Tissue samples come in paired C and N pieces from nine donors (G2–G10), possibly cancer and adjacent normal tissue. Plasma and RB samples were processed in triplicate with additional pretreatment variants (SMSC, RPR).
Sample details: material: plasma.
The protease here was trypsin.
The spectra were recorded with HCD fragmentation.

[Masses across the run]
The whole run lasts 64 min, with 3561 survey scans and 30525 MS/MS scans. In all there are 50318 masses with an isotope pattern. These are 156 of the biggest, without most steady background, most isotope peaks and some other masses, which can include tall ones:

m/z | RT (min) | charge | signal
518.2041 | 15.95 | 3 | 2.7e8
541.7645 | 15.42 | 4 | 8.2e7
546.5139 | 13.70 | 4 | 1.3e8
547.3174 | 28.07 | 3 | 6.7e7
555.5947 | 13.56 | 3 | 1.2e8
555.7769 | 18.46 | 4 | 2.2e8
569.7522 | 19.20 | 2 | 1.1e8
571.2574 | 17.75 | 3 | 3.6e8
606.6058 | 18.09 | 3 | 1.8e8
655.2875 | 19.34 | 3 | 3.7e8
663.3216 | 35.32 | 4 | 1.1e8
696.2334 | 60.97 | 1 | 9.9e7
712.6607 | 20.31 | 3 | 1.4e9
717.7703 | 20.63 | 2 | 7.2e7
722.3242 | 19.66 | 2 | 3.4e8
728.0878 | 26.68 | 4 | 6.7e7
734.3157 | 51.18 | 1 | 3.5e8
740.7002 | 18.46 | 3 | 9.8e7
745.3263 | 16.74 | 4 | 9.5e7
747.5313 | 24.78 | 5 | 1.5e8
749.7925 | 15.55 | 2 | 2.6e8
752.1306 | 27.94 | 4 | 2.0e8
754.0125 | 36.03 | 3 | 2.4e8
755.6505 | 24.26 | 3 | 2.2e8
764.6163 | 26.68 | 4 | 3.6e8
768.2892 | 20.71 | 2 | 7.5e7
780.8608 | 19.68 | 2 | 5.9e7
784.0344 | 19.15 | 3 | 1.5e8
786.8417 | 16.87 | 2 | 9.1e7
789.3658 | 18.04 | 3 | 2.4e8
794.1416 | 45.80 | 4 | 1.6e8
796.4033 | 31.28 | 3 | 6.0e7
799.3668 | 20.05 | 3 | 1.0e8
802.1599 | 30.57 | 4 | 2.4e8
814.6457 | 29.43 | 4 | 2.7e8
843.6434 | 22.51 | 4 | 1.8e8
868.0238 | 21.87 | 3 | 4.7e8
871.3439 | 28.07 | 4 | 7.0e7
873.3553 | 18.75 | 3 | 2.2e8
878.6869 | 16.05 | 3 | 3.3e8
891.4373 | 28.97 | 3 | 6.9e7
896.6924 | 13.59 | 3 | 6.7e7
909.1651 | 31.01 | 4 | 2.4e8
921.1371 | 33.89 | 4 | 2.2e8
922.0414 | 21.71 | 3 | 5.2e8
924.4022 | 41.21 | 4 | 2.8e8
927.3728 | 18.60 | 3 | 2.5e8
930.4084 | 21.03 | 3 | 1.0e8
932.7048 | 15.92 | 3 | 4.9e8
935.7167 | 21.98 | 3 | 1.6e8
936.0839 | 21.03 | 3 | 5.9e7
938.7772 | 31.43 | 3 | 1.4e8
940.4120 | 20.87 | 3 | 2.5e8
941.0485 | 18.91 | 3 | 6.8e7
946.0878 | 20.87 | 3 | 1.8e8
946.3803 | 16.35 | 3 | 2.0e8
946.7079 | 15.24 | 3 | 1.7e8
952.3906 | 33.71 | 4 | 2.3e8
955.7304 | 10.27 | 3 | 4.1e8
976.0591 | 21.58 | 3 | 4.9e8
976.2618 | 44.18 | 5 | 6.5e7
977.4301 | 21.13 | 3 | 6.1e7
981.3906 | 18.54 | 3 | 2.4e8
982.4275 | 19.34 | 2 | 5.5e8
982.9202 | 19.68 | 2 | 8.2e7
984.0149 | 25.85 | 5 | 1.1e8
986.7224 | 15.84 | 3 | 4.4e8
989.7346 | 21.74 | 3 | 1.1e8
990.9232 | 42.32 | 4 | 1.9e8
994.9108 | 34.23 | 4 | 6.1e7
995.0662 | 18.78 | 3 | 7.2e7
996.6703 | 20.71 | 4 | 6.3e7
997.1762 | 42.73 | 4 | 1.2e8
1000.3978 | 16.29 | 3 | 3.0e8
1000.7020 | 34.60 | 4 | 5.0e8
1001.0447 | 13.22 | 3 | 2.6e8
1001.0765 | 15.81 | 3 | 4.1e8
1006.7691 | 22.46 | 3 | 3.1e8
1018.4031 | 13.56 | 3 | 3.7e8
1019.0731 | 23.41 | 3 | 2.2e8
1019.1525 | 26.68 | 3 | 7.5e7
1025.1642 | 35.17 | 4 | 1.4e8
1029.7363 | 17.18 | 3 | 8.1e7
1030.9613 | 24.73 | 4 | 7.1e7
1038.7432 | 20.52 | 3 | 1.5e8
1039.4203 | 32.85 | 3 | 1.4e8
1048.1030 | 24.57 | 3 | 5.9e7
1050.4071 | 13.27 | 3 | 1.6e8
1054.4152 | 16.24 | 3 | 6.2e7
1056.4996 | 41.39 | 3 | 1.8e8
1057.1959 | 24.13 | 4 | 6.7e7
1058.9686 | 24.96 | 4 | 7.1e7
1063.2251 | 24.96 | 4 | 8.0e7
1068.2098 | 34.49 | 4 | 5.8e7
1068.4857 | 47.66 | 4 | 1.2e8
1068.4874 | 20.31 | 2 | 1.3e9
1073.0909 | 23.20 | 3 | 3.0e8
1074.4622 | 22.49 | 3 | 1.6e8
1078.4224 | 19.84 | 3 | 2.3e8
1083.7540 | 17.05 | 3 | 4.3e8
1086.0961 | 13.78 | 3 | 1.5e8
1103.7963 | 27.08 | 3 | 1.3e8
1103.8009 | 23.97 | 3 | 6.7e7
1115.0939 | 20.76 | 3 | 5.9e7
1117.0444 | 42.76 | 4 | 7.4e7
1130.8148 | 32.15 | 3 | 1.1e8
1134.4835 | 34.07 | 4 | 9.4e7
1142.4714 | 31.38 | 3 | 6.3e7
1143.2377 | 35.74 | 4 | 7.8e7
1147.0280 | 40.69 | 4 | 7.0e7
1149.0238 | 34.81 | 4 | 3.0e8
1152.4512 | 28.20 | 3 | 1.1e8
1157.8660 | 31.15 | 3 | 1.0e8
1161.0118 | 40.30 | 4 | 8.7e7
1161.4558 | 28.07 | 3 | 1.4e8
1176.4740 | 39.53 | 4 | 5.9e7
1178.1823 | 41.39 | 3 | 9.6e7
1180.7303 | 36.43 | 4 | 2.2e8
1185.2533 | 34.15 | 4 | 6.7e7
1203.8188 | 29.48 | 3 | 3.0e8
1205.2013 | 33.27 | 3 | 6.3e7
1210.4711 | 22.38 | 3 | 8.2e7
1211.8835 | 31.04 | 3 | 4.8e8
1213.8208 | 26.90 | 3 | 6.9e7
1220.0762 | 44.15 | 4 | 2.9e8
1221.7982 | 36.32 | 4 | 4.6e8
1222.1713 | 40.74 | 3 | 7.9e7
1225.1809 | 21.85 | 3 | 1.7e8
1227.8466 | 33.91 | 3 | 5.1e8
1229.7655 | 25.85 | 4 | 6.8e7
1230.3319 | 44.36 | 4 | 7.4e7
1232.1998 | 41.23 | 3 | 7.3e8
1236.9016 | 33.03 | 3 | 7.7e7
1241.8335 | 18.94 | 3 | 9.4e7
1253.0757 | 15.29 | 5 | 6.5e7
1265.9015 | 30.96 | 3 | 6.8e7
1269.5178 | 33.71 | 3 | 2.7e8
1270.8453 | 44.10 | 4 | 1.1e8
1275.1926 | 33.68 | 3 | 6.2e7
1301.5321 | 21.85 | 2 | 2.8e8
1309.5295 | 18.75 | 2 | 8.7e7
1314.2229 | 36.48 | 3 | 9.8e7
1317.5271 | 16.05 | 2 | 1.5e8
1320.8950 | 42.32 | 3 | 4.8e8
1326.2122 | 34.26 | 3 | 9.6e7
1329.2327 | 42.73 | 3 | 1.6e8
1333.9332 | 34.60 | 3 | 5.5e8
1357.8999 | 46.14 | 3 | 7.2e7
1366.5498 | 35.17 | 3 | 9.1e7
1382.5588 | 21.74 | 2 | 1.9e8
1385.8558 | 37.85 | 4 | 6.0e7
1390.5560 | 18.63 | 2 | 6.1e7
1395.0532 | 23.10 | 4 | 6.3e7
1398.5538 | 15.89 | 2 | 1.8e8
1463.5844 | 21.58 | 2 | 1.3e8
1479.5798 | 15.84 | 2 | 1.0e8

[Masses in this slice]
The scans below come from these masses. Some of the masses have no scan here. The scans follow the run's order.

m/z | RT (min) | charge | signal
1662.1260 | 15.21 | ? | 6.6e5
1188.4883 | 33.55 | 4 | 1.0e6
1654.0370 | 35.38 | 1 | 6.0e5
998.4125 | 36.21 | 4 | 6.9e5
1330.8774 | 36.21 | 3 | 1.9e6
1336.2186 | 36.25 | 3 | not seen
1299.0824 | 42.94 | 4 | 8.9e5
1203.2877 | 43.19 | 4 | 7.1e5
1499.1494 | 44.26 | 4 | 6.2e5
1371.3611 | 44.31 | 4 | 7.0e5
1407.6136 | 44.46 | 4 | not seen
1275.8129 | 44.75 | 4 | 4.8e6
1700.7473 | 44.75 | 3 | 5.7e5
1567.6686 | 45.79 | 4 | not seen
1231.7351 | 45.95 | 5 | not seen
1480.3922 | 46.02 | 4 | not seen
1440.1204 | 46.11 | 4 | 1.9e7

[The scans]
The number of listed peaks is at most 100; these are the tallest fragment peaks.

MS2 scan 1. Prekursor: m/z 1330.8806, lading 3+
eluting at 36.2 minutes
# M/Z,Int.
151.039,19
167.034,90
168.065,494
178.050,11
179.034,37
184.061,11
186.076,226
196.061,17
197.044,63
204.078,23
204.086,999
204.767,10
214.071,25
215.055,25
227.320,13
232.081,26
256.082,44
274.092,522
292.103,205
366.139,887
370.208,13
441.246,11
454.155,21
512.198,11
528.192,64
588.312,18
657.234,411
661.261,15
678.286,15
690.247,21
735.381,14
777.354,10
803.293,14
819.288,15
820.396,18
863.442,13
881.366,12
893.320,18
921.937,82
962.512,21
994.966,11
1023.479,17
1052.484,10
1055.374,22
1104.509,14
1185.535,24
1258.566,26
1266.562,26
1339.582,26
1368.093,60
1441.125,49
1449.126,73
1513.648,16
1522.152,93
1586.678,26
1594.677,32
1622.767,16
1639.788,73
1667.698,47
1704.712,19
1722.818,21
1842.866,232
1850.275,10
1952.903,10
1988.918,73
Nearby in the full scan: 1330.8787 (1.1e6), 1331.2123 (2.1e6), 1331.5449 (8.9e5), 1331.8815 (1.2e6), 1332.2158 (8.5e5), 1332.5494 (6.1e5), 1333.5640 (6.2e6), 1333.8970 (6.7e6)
Top candidate: AGLQAFFQVQEC[+57.0215]N[+2350.8304]K - highly likely, 90%
Fragment matches: 204.086 -> oxonium HexNAc, 366.139 -> oxonium HexHexNAc, 274.092 -> oxonium NeuAc-H2O, 168.065 -> oxonium HexNAc-2H2O, 657.234 -> oxonium HexHexNAcNeuAc, 1842.866 -> Y1, 186.076 -> oxonium HexNAc-H2O, 292.103 -> oxonium NeuAc, 921.937 -> Y1++, 1639.788 -> Y0, 1988.918 -> Y1+Fuc, 528.192 -> oxonium Hex2HexNAc, 1266.562 -> Y5++, 1185.535 -> Y4++, 962.512 -> b9, 820.396 -> Y0++, 588.312 -> b6, 1023.479 -> Y2++, 661.261 -> y5-NH3, 678.286 -> y5, 1104.509 -> Y3++, 735.381 -> b7, 370.208 -> b4, 863.442 -> b8, 994.966 -> Y1+Fuc++, 441.246 -> b5, 512.198 -> oxonium HexHexNAcFuc, 777.354 -> y6, 1052.484 -> y8

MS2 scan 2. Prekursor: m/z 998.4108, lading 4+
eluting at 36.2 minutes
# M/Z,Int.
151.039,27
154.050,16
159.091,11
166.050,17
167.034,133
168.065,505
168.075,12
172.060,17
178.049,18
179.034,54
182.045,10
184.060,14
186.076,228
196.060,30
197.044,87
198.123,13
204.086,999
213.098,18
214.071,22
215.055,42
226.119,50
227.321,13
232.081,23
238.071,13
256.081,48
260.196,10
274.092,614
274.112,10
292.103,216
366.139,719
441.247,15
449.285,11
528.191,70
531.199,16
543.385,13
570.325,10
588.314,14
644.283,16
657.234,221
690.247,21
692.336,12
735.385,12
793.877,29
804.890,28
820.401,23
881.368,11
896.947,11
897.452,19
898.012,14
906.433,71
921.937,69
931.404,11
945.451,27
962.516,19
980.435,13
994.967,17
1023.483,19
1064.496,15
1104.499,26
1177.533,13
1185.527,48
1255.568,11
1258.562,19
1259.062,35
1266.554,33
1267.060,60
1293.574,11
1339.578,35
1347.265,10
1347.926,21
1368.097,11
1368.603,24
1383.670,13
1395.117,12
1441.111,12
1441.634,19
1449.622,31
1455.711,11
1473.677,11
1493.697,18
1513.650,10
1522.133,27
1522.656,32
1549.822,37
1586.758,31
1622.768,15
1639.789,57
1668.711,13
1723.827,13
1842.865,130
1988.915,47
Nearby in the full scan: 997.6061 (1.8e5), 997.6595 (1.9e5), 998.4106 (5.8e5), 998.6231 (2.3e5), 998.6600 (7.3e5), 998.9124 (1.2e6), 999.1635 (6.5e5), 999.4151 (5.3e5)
Top candidate: AGLQAFFQVQEC[+57.0215]N[+2350.8304]K - highly likely, 90%
Fragment matches: 204.086 -> oxonium HexNAc, 366.139 -> oxonium HexHexNAc, 274.092 -> oxonium NeuAc-H2O, 168.065 -> oxonium HexNAc-2H2O, 186.076 -> oxonium HexNAc-H2O, 657.234 -> oxonium HexHexNAcNeuAc, 292.103 -> oxonium NeuAc, 1842.865 -> Y1, 528.191 -> oxonium Hex2HexNAc, 921.937 -> Y1++, 1267.060 -> Y5++ isotope, 1639.789 -> Y0, 1185.527 -> Y4++, 1988.915 -> Y1+Fuc, 1266.554 -> Y5++, 1104.499 -> Y3++, 820.401 -> Y0++, 962.516 -> b9, 1023.483 -> Y2++, 1493.697 -> b13, 994.967 -> Y1+Fuc++, 441.247 -> b5, 588.314 -> b6, 735.385 -> b7

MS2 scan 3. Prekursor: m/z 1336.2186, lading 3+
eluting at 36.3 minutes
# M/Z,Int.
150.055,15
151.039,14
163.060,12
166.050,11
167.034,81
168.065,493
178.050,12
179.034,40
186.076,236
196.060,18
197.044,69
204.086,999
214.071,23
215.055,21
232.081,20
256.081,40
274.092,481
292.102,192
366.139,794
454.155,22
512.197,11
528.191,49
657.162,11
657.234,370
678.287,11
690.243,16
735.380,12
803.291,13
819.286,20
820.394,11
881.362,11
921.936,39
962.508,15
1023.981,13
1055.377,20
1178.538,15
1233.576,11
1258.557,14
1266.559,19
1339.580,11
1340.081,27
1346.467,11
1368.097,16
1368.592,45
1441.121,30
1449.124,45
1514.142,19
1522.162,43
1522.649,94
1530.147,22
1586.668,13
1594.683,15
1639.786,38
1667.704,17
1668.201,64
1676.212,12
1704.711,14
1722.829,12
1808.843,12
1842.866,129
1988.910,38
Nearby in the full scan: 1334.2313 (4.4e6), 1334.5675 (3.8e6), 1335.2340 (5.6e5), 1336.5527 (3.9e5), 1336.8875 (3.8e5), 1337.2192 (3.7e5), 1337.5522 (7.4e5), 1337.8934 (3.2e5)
Top candidate: unassigned

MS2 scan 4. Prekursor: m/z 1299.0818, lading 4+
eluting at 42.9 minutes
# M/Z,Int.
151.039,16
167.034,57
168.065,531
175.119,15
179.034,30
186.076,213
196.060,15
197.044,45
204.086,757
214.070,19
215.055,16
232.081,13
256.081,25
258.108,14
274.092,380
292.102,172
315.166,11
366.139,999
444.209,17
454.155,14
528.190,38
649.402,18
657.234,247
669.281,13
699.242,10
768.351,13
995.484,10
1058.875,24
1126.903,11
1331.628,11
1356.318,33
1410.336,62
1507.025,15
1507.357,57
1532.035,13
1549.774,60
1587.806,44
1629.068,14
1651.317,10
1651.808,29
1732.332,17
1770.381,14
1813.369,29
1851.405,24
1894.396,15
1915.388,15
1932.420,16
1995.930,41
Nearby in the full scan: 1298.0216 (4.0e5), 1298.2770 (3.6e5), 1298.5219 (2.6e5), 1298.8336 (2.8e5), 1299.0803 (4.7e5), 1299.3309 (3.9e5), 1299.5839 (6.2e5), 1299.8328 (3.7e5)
Top candidate: not identified

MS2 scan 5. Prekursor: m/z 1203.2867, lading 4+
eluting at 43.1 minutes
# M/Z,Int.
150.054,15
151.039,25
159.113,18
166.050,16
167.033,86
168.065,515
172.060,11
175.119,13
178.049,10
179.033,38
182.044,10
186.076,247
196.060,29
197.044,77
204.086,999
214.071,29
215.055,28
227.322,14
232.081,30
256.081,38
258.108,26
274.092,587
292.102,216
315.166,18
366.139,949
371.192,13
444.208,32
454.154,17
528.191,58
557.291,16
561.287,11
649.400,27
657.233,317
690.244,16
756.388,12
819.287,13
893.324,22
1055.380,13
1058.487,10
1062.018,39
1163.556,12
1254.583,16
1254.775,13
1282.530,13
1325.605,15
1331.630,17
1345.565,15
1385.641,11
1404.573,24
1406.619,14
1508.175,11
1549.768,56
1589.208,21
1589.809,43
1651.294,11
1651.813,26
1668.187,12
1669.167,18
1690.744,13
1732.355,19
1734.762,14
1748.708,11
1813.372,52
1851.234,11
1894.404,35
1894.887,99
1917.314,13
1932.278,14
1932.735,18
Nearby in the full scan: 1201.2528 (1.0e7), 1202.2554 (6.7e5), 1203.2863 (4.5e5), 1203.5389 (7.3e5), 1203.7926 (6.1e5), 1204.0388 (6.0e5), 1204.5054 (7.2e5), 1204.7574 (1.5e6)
Top candidate: SVQEIQATFFYFTPN[+1913.6770]KTEDTIFLR via the M+1 peak - highly likely, 90%
Fragment matches: 204.086 -> oxonium HexNAc, 366.139 -> oxonium HexHexNAc, 274.092 -> oxonium NeuAc-H2O, 168.065 -> oxonium HexNAc-2H2O, 657.233 -> oxonium HexHexNAcNeuAc, 186.076 -> oxonium HexNAc-H2O, 292.102 -> oxonium NeuAc, 528.191 -> oxonium Hex2HexNAc, 1549.768 -> Y1++, 1813.372 -> Y4++, 1062.018 -> y17-NH3++, 444.208 -> b4, 649.400 -> y5, 258.108 -> internal QE, 315.166 -> b3, 159.113 -> a2, 557.291 -> b5, 371.192 -> internal QEI, 175.119 -> y1, 756.388 -> b7, 1651.294 -> Y2++

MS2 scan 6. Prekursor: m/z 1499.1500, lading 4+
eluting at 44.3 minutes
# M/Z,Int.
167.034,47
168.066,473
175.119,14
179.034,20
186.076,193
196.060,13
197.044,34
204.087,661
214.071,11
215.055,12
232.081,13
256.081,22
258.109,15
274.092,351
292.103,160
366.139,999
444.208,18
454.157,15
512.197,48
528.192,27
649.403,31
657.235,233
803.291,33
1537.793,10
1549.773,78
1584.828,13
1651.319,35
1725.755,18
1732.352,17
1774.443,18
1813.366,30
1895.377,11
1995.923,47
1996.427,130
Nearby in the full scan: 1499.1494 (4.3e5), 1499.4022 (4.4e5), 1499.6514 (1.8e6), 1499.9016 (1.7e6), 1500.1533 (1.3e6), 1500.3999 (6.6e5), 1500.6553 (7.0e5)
Top candidate: no reliable match

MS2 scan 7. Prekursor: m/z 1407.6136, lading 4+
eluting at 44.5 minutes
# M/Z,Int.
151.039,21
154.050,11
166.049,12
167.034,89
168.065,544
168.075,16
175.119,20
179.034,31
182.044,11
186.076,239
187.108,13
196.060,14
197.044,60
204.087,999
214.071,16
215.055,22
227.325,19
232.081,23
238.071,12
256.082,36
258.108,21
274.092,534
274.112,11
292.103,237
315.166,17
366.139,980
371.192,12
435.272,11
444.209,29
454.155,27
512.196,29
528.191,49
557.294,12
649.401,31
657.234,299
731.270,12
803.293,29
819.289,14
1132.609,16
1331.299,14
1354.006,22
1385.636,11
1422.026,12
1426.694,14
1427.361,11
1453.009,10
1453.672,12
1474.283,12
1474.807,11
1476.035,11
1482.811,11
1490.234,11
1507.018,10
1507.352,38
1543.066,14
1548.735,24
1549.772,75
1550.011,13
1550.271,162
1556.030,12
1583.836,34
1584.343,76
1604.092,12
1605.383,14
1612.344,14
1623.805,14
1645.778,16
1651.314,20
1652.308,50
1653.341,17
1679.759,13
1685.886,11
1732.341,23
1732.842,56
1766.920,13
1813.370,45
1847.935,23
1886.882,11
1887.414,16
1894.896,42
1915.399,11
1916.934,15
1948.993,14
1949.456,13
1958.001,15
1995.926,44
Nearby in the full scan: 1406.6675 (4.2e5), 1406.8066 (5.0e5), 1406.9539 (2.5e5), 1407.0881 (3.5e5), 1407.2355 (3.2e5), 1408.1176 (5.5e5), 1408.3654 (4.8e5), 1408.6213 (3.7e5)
Top candidate: SVQEIQATFFYFTPNKTEDTIFLR carrying about 2732 Da of N-glycan of unsettled composition - highly likely, 90%
Fragment matches: 204.087 -> oxonium HexNAc, 366.139 -> oxonium HexHexNAc, 168.065 -> oxonium HexNAc-2H2O, 274.092 -> oxonium NeuAc-H2O, 657.234 -> oxonium HexHexNAcNeuAc, 186.076 -> oxonium HexNAc-H2O, 292.103 -> oxonium NeuAc, 1550.271 -> Y1++ isotope, 1549.772 -> Y1++, 1732.842 -> Y3++ isotope, 528.191 -> oxonium Hex2HexNAc, 1813.370 -> Y4++, 649.401 -> y5, 444.209 -> b4, 1732.341 -> Y3++, 258.108 -> internal QE, 175.119 -> y1, 1651.314 -> Y2++, 315.166 -> b3, 187.108 -> b2, 371.192 -> internal QEI, 557.294 -> b5, 435.272 -> y3

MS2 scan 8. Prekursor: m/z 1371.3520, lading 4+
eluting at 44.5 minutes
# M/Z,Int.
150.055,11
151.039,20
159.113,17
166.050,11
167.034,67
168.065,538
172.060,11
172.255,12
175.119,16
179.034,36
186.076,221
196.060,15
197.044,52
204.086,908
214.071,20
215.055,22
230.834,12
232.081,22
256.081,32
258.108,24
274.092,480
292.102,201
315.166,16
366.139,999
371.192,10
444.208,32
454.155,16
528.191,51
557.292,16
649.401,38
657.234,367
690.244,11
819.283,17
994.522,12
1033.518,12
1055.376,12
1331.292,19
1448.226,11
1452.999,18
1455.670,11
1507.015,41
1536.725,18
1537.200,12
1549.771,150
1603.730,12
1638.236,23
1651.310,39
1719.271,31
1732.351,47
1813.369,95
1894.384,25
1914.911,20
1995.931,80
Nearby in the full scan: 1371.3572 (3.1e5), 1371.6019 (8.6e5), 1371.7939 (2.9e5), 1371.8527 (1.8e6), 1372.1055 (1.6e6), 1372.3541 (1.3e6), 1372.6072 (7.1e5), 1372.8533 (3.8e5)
Top candidate: SVQEIQATFFYFTPNKTEDTIFLR with an N-glycan of about 2587 Da, composition not settled - highly likely, 90%
Fragment matches: 366.139 -> oxonium HexHexNAc, 204.086 -> oxonium HexNAc, 168.065 -> oxonium HexNAc-2H2O, 274.092 -> oxonium NeuAc-H2O, 657.234 -> oxonium HexHexNAcNeuAc, 186.076 -> oxonium HexNAc-H2O, 292.102 -> oxonium NeuAc, 1549.771 -> Y1++, 1813.369 -> Y4++, 528.191 -> oxonium Hex2HexNAc, 1651.310 -> Y2++, 649.401 -> y5, 444.208 -> b4, 1894.384 -> Y5++, 258.108 -> internal QE, 159.113 -> a2, 175.119 -> y1, 557.292 -> b5, 315.166 -> b3, 1033.518 -> Y1+++, 994.522 -> y8, 1448.226 -> Y0++, 371.192 -> internal QEI

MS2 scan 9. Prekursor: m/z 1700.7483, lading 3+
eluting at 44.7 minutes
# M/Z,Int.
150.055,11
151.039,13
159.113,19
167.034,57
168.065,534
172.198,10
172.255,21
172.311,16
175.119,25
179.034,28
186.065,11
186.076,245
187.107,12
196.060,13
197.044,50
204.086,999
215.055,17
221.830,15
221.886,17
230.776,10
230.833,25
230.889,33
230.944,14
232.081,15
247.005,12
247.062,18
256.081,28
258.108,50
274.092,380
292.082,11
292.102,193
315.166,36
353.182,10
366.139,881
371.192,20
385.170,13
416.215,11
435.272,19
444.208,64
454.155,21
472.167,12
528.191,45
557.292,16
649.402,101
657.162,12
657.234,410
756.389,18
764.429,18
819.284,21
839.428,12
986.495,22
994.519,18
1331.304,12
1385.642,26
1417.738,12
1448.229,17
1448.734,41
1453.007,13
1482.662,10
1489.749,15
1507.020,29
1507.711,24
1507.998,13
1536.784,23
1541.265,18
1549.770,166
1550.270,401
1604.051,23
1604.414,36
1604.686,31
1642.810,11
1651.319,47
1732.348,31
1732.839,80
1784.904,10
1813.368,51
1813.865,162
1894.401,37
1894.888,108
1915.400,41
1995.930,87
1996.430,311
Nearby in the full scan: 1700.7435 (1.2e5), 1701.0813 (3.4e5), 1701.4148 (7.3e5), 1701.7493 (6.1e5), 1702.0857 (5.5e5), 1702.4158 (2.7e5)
Top candidate: SVQEIQATFFYFTPN[+2204.7724]KTEDTIFLR - highly likely, 90%
Fragment matches: 204.086 -> oxonium HexNAc, 366.139 -> oxonium HexHexNAc, 168.065 -> oxonium HexNAc-2H2O, 657.234 -> oxonium HexHexNAcNeuAc, 1550.270 -> Y1++ isotope, 274.092 -> oxonium NeuAc-H2O, 186.076 -> oxonium HexNAc-H2O, 292.102 -> oxonium NeuAc, 1549.770 -> Y1++, 1813.865 -> Y4++ isotope, 1894.888 -> Y5++ isotope, 649.402 -> y5, 1732.839 -> Y3++ isotope, 444.208 -> b4, 1813.368 -> Y4++, 258.108 -> internal QE, 1651.319 -> Y2++, 528.191 -> oxonium Hex2HexNAc, 1448.734 -> Y0++ isotope, 1894.401 -> Y5++, 315.166 -> b3, 1732.348 -> Y3++, 175.119 -> y1, 986.495 -> b9-H2O, 371.192 -> internal QEI, 435.272 -> y3, 159.113 -> a2, 994.519 -> y8, 756.389 -> b7, 764.429 -> y6, 1448.229 -> Y0++, 557.292 -> b5, 187.107 -> b2, 1417.738 -> y12-NH3, 839.428 -> b8-H2O, 416.215 -> a4, 353.182 -> internal QEI-H2O

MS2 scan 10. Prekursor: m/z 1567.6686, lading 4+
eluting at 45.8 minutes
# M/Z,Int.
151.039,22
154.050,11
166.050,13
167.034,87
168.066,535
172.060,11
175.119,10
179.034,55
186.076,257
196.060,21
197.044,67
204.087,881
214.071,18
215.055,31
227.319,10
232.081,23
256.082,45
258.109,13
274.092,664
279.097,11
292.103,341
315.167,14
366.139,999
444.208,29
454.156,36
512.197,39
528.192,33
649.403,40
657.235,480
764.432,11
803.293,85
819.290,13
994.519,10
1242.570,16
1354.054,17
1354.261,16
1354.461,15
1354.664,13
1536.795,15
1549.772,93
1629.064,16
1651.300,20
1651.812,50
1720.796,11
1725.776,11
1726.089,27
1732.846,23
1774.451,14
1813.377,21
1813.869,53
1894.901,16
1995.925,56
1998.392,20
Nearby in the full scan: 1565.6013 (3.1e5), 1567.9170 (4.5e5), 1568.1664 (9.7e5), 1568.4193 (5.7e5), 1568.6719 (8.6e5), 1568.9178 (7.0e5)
Top candidate: SVQEIQATFFYFTPN[+3372.1902]KTEDTIFLR - highly likely, 90%
Fragment matches: 366.139 -> oxonium HexHexNAc, 204.087 -> oxonium HexNAc, 274.092 -> oxonium NeuAc-H2O, 168.066 -> oxonium HexNAc-2H2O, 657.235 -> oxonium HexHexNAcNeuAc, 292.103 -> oxonium NeuAc, 186.076 -> oxonium HexNAc-H2O, 1549.772 -> Y1++, 1813.869 -> Y4++ isotope, 1651.812 -> Y2++ isotope, 649.403 -> y5, 512.197 -> oxonium HexHexNAcFuc, 528.192 -> oxonium Hex2HexNAc, 444.208 -> b4, 1813.377 -> Y4++, 1651.300 -> Y2++, 315.167 -> b3, 258.109 -> internal QE, 764.432 -> y6, 175.119 -> y1, 994.519 -> y8

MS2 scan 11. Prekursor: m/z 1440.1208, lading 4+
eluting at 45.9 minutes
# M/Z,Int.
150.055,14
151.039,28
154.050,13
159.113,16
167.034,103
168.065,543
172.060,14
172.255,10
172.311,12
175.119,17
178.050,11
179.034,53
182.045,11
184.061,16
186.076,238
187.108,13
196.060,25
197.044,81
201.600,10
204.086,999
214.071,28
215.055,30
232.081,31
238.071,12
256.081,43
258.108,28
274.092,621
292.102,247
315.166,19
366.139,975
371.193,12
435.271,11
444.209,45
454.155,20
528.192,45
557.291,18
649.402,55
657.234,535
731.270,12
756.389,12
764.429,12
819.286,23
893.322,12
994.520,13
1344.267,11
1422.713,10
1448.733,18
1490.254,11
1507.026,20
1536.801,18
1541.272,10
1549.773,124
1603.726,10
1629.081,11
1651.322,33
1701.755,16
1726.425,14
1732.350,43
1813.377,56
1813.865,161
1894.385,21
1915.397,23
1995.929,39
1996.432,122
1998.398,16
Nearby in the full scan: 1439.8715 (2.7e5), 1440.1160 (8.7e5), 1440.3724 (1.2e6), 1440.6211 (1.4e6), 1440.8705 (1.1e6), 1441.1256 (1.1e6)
Top candidate: SVQEIQATFFYFTPN[+2861.0001]KTEDTIFLR via the M+1 peak - highly likely, 90%
Fragment matches: 204.086 -> oxonium HexNAc, 366.139 -> oxonium HexHexNAc, 274.092 -> oxonium NeuAc-H2O, 168.065 -> oxonium HexNAc-2H2O, 657.234 -> oxonium HexHexNAcNeuAc, 292.102 -> oxonium NeuAc, 186.076 -> oxonium HexNAc-H2O, 1813.865 -> Y4++ isotope, 1549.773 -> Y1++, 1813.377 -> Y4++, 649.402 -> y5, 528.192 -> oxonium Hex2HexNAc, 444.209 -> b4, 1732.350 -> Y3++, 1651.322 -> Y2++, 258.108 -> internal QE, 1894.385 -> Y5++, 315.166 -> b3, 557.291 -> b5, 175.119 -> y1, 159.113 -> a2, 994.520 -> y8, 187.108 -> b2, 756.389 -> b7, 764.429 -> y6, 371.193 -> internal QEI, 435.271 -> y3

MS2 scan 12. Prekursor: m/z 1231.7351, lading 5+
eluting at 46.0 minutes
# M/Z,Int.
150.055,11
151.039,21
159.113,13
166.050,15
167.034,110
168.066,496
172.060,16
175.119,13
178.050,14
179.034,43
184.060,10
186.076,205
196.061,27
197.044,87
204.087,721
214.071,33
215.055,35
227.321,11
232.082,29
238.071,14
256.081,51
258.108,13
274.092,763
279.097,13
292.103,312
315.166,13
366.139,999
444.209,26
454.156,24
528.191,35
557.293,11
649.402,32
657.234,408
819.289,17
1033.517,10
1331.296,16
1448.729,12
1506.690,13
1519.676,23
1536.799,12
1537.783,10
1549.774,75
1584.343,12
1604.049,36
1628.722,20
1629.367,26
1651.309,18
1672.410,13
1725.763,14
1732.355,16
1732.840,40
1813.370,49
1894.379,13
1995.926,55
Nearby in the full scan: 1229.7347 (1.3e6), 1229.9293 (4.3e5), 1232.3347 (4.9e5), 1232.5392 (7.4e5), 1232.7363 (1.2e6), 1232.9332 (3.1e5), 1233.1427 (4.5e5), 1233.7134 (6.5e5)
Top candidate: SVQEIQATFFYFTPNKTEDTIFLR with an N-glycan of about 3259 Da, composition not settled - highly likely, 90%
Fragment matches: 366.139 -> oxonium HexHexNAc, 274.092 -> oxonium NeuAc-H2O, 204.087 -> oxonium HexNAc, 168.066 -> oxonium HexNAc-2H2O, 657.234 -> oxonium HexHexNAcNeuAc, 292.103 -> oxonium NeuAc, 186.076 -> oxonium HexNAc-H2O, 1549.774 -> Y1++, 1813.370 -> Y4++, 528.191 -> oxonium Hex2HexNAc, 649.402 -> y5, 444.209 -> b4, 1651.309 -> Y2++, 258.108 -> internal QE, 175.119 -> y1, 159.113 -> a2, 1894.379 -> Y5++, 315.166 -> b3, 557.293 -> b5, 1033.517 -> Y1+++

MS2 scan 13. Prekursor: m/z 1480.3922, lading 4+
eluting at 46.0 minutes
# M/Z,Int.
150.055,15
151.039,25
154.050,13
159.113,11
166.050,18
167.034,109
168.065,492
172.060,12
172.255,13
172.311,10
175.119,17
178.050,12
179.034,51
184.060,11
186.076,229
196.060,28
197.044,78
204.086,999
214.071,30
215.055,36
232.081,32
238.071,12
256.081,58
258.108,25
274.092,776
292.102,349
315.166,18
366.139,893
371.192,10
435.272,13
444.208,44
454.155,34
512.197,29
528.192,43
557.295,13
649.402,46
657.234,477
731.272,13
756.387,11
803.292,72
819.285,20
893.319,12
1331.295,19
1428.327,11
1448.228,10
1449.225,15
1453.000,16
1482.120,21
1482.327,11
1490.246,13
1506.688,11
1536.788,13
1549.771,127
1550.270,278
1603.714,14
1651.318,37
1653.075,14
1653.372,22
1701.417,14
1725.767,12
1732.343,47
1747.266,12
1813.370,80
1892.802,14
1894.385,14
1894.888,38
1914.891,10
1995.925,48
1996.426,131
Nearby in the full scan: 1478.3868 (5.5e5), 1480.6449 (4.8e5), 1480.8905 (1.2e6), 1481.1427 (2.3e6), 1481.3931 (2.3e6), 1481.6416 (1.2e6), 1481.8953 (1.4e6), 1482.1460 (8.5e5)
Top candidate: SVQEIQATFFYFTPNKTEDTIFLR carrying about 3023 Da of N-glycan of unsettled composition - highly likely, 90%
Fragment matches: 204.086 -> oxonium HexNAc, 366.139 -> oxonium HexHexNAc, 274.092 -> oxonium NeuAc-H2O, 168.065 -> oxonium HexNAc-2H2O, 657.234 -> oxonium HexHexNAcNeuAc, 292.102 -> oxonium NeuAc, 1550.270 -> Y1++ isotope, 186.076 -> oxonium HexNAc-H2O, 1549.771 -> Y1++, 1813.370 -> Y4++, 1732.343 -> Y3++, 649.402 -> y5, 444.208 -> b4, 528.192 -> oxonium Hex2HexNAc, 1894.888 -> Y5++ isotope, 1651.318 -> Y2++, 258.108 -> internal QE, 315.166 -> b3, 175.119 -> y1, 1894.385 -> Y5++, 435.272 -> y3, 557.295 -> b5, 756.387 -> b7, 159.113 -> a2, 371.192 -> internal QEI, 1448.228 -> Y0++

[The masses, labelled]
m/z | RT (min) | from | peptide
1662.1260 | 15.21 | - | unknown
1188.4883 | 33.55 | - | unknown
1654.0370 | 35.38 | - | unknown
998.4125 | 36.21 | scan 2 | AGLQAFFQVQEC[+57.0215]N[+2350.8304]K
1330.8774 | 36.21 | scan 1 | AGLQAFFQVQEC[+57.0215]N[+2350.8304]K
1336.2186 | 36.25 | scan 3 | unknown
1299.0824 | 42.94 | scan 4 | unknown
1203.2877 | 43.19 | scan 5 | SVQEIQATFFYFTPN[+1913.6770]KTEDTIFLR via the M+1 peak
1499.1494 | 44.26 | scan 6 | unknown
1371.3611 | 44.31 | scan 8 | SVQEIQATFFYFTPNKTEDTIFLR plus an N-glycan near 2587 Da; its composition is open
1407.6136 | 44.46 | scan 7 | SVQEIQATFFYFTPNKTEDTIFLR with an N-glycan of about 2732 Da, composition not settled
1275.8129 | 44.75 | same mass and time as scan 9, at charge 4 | SVQEIQATFFYFTPN[+2204.7724]KTEDTIFLR
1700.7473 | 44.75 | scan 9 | SVQEIQATFFYFTPN[+2204.7724]KTEDTIFLR
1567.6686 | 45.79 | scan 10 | SVQEIQATFFYFTPN[+3372.1902]KTEDTIFLR
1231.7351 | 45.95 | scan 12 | SVQEIQATFFYFTPNKTEDTIFLR plus an N-glycan near 3259 Da; its composition is open
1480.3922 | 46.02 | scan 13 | SVQEIQATFFYFTPNKTEDTIFLR, glycosylated (about 3023 Da of glycan, composition uncertain)
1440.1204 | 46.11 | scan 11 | SVQEIQATFFYFTPN[+2861.0001]KTEDTIFLR via the M+1 peak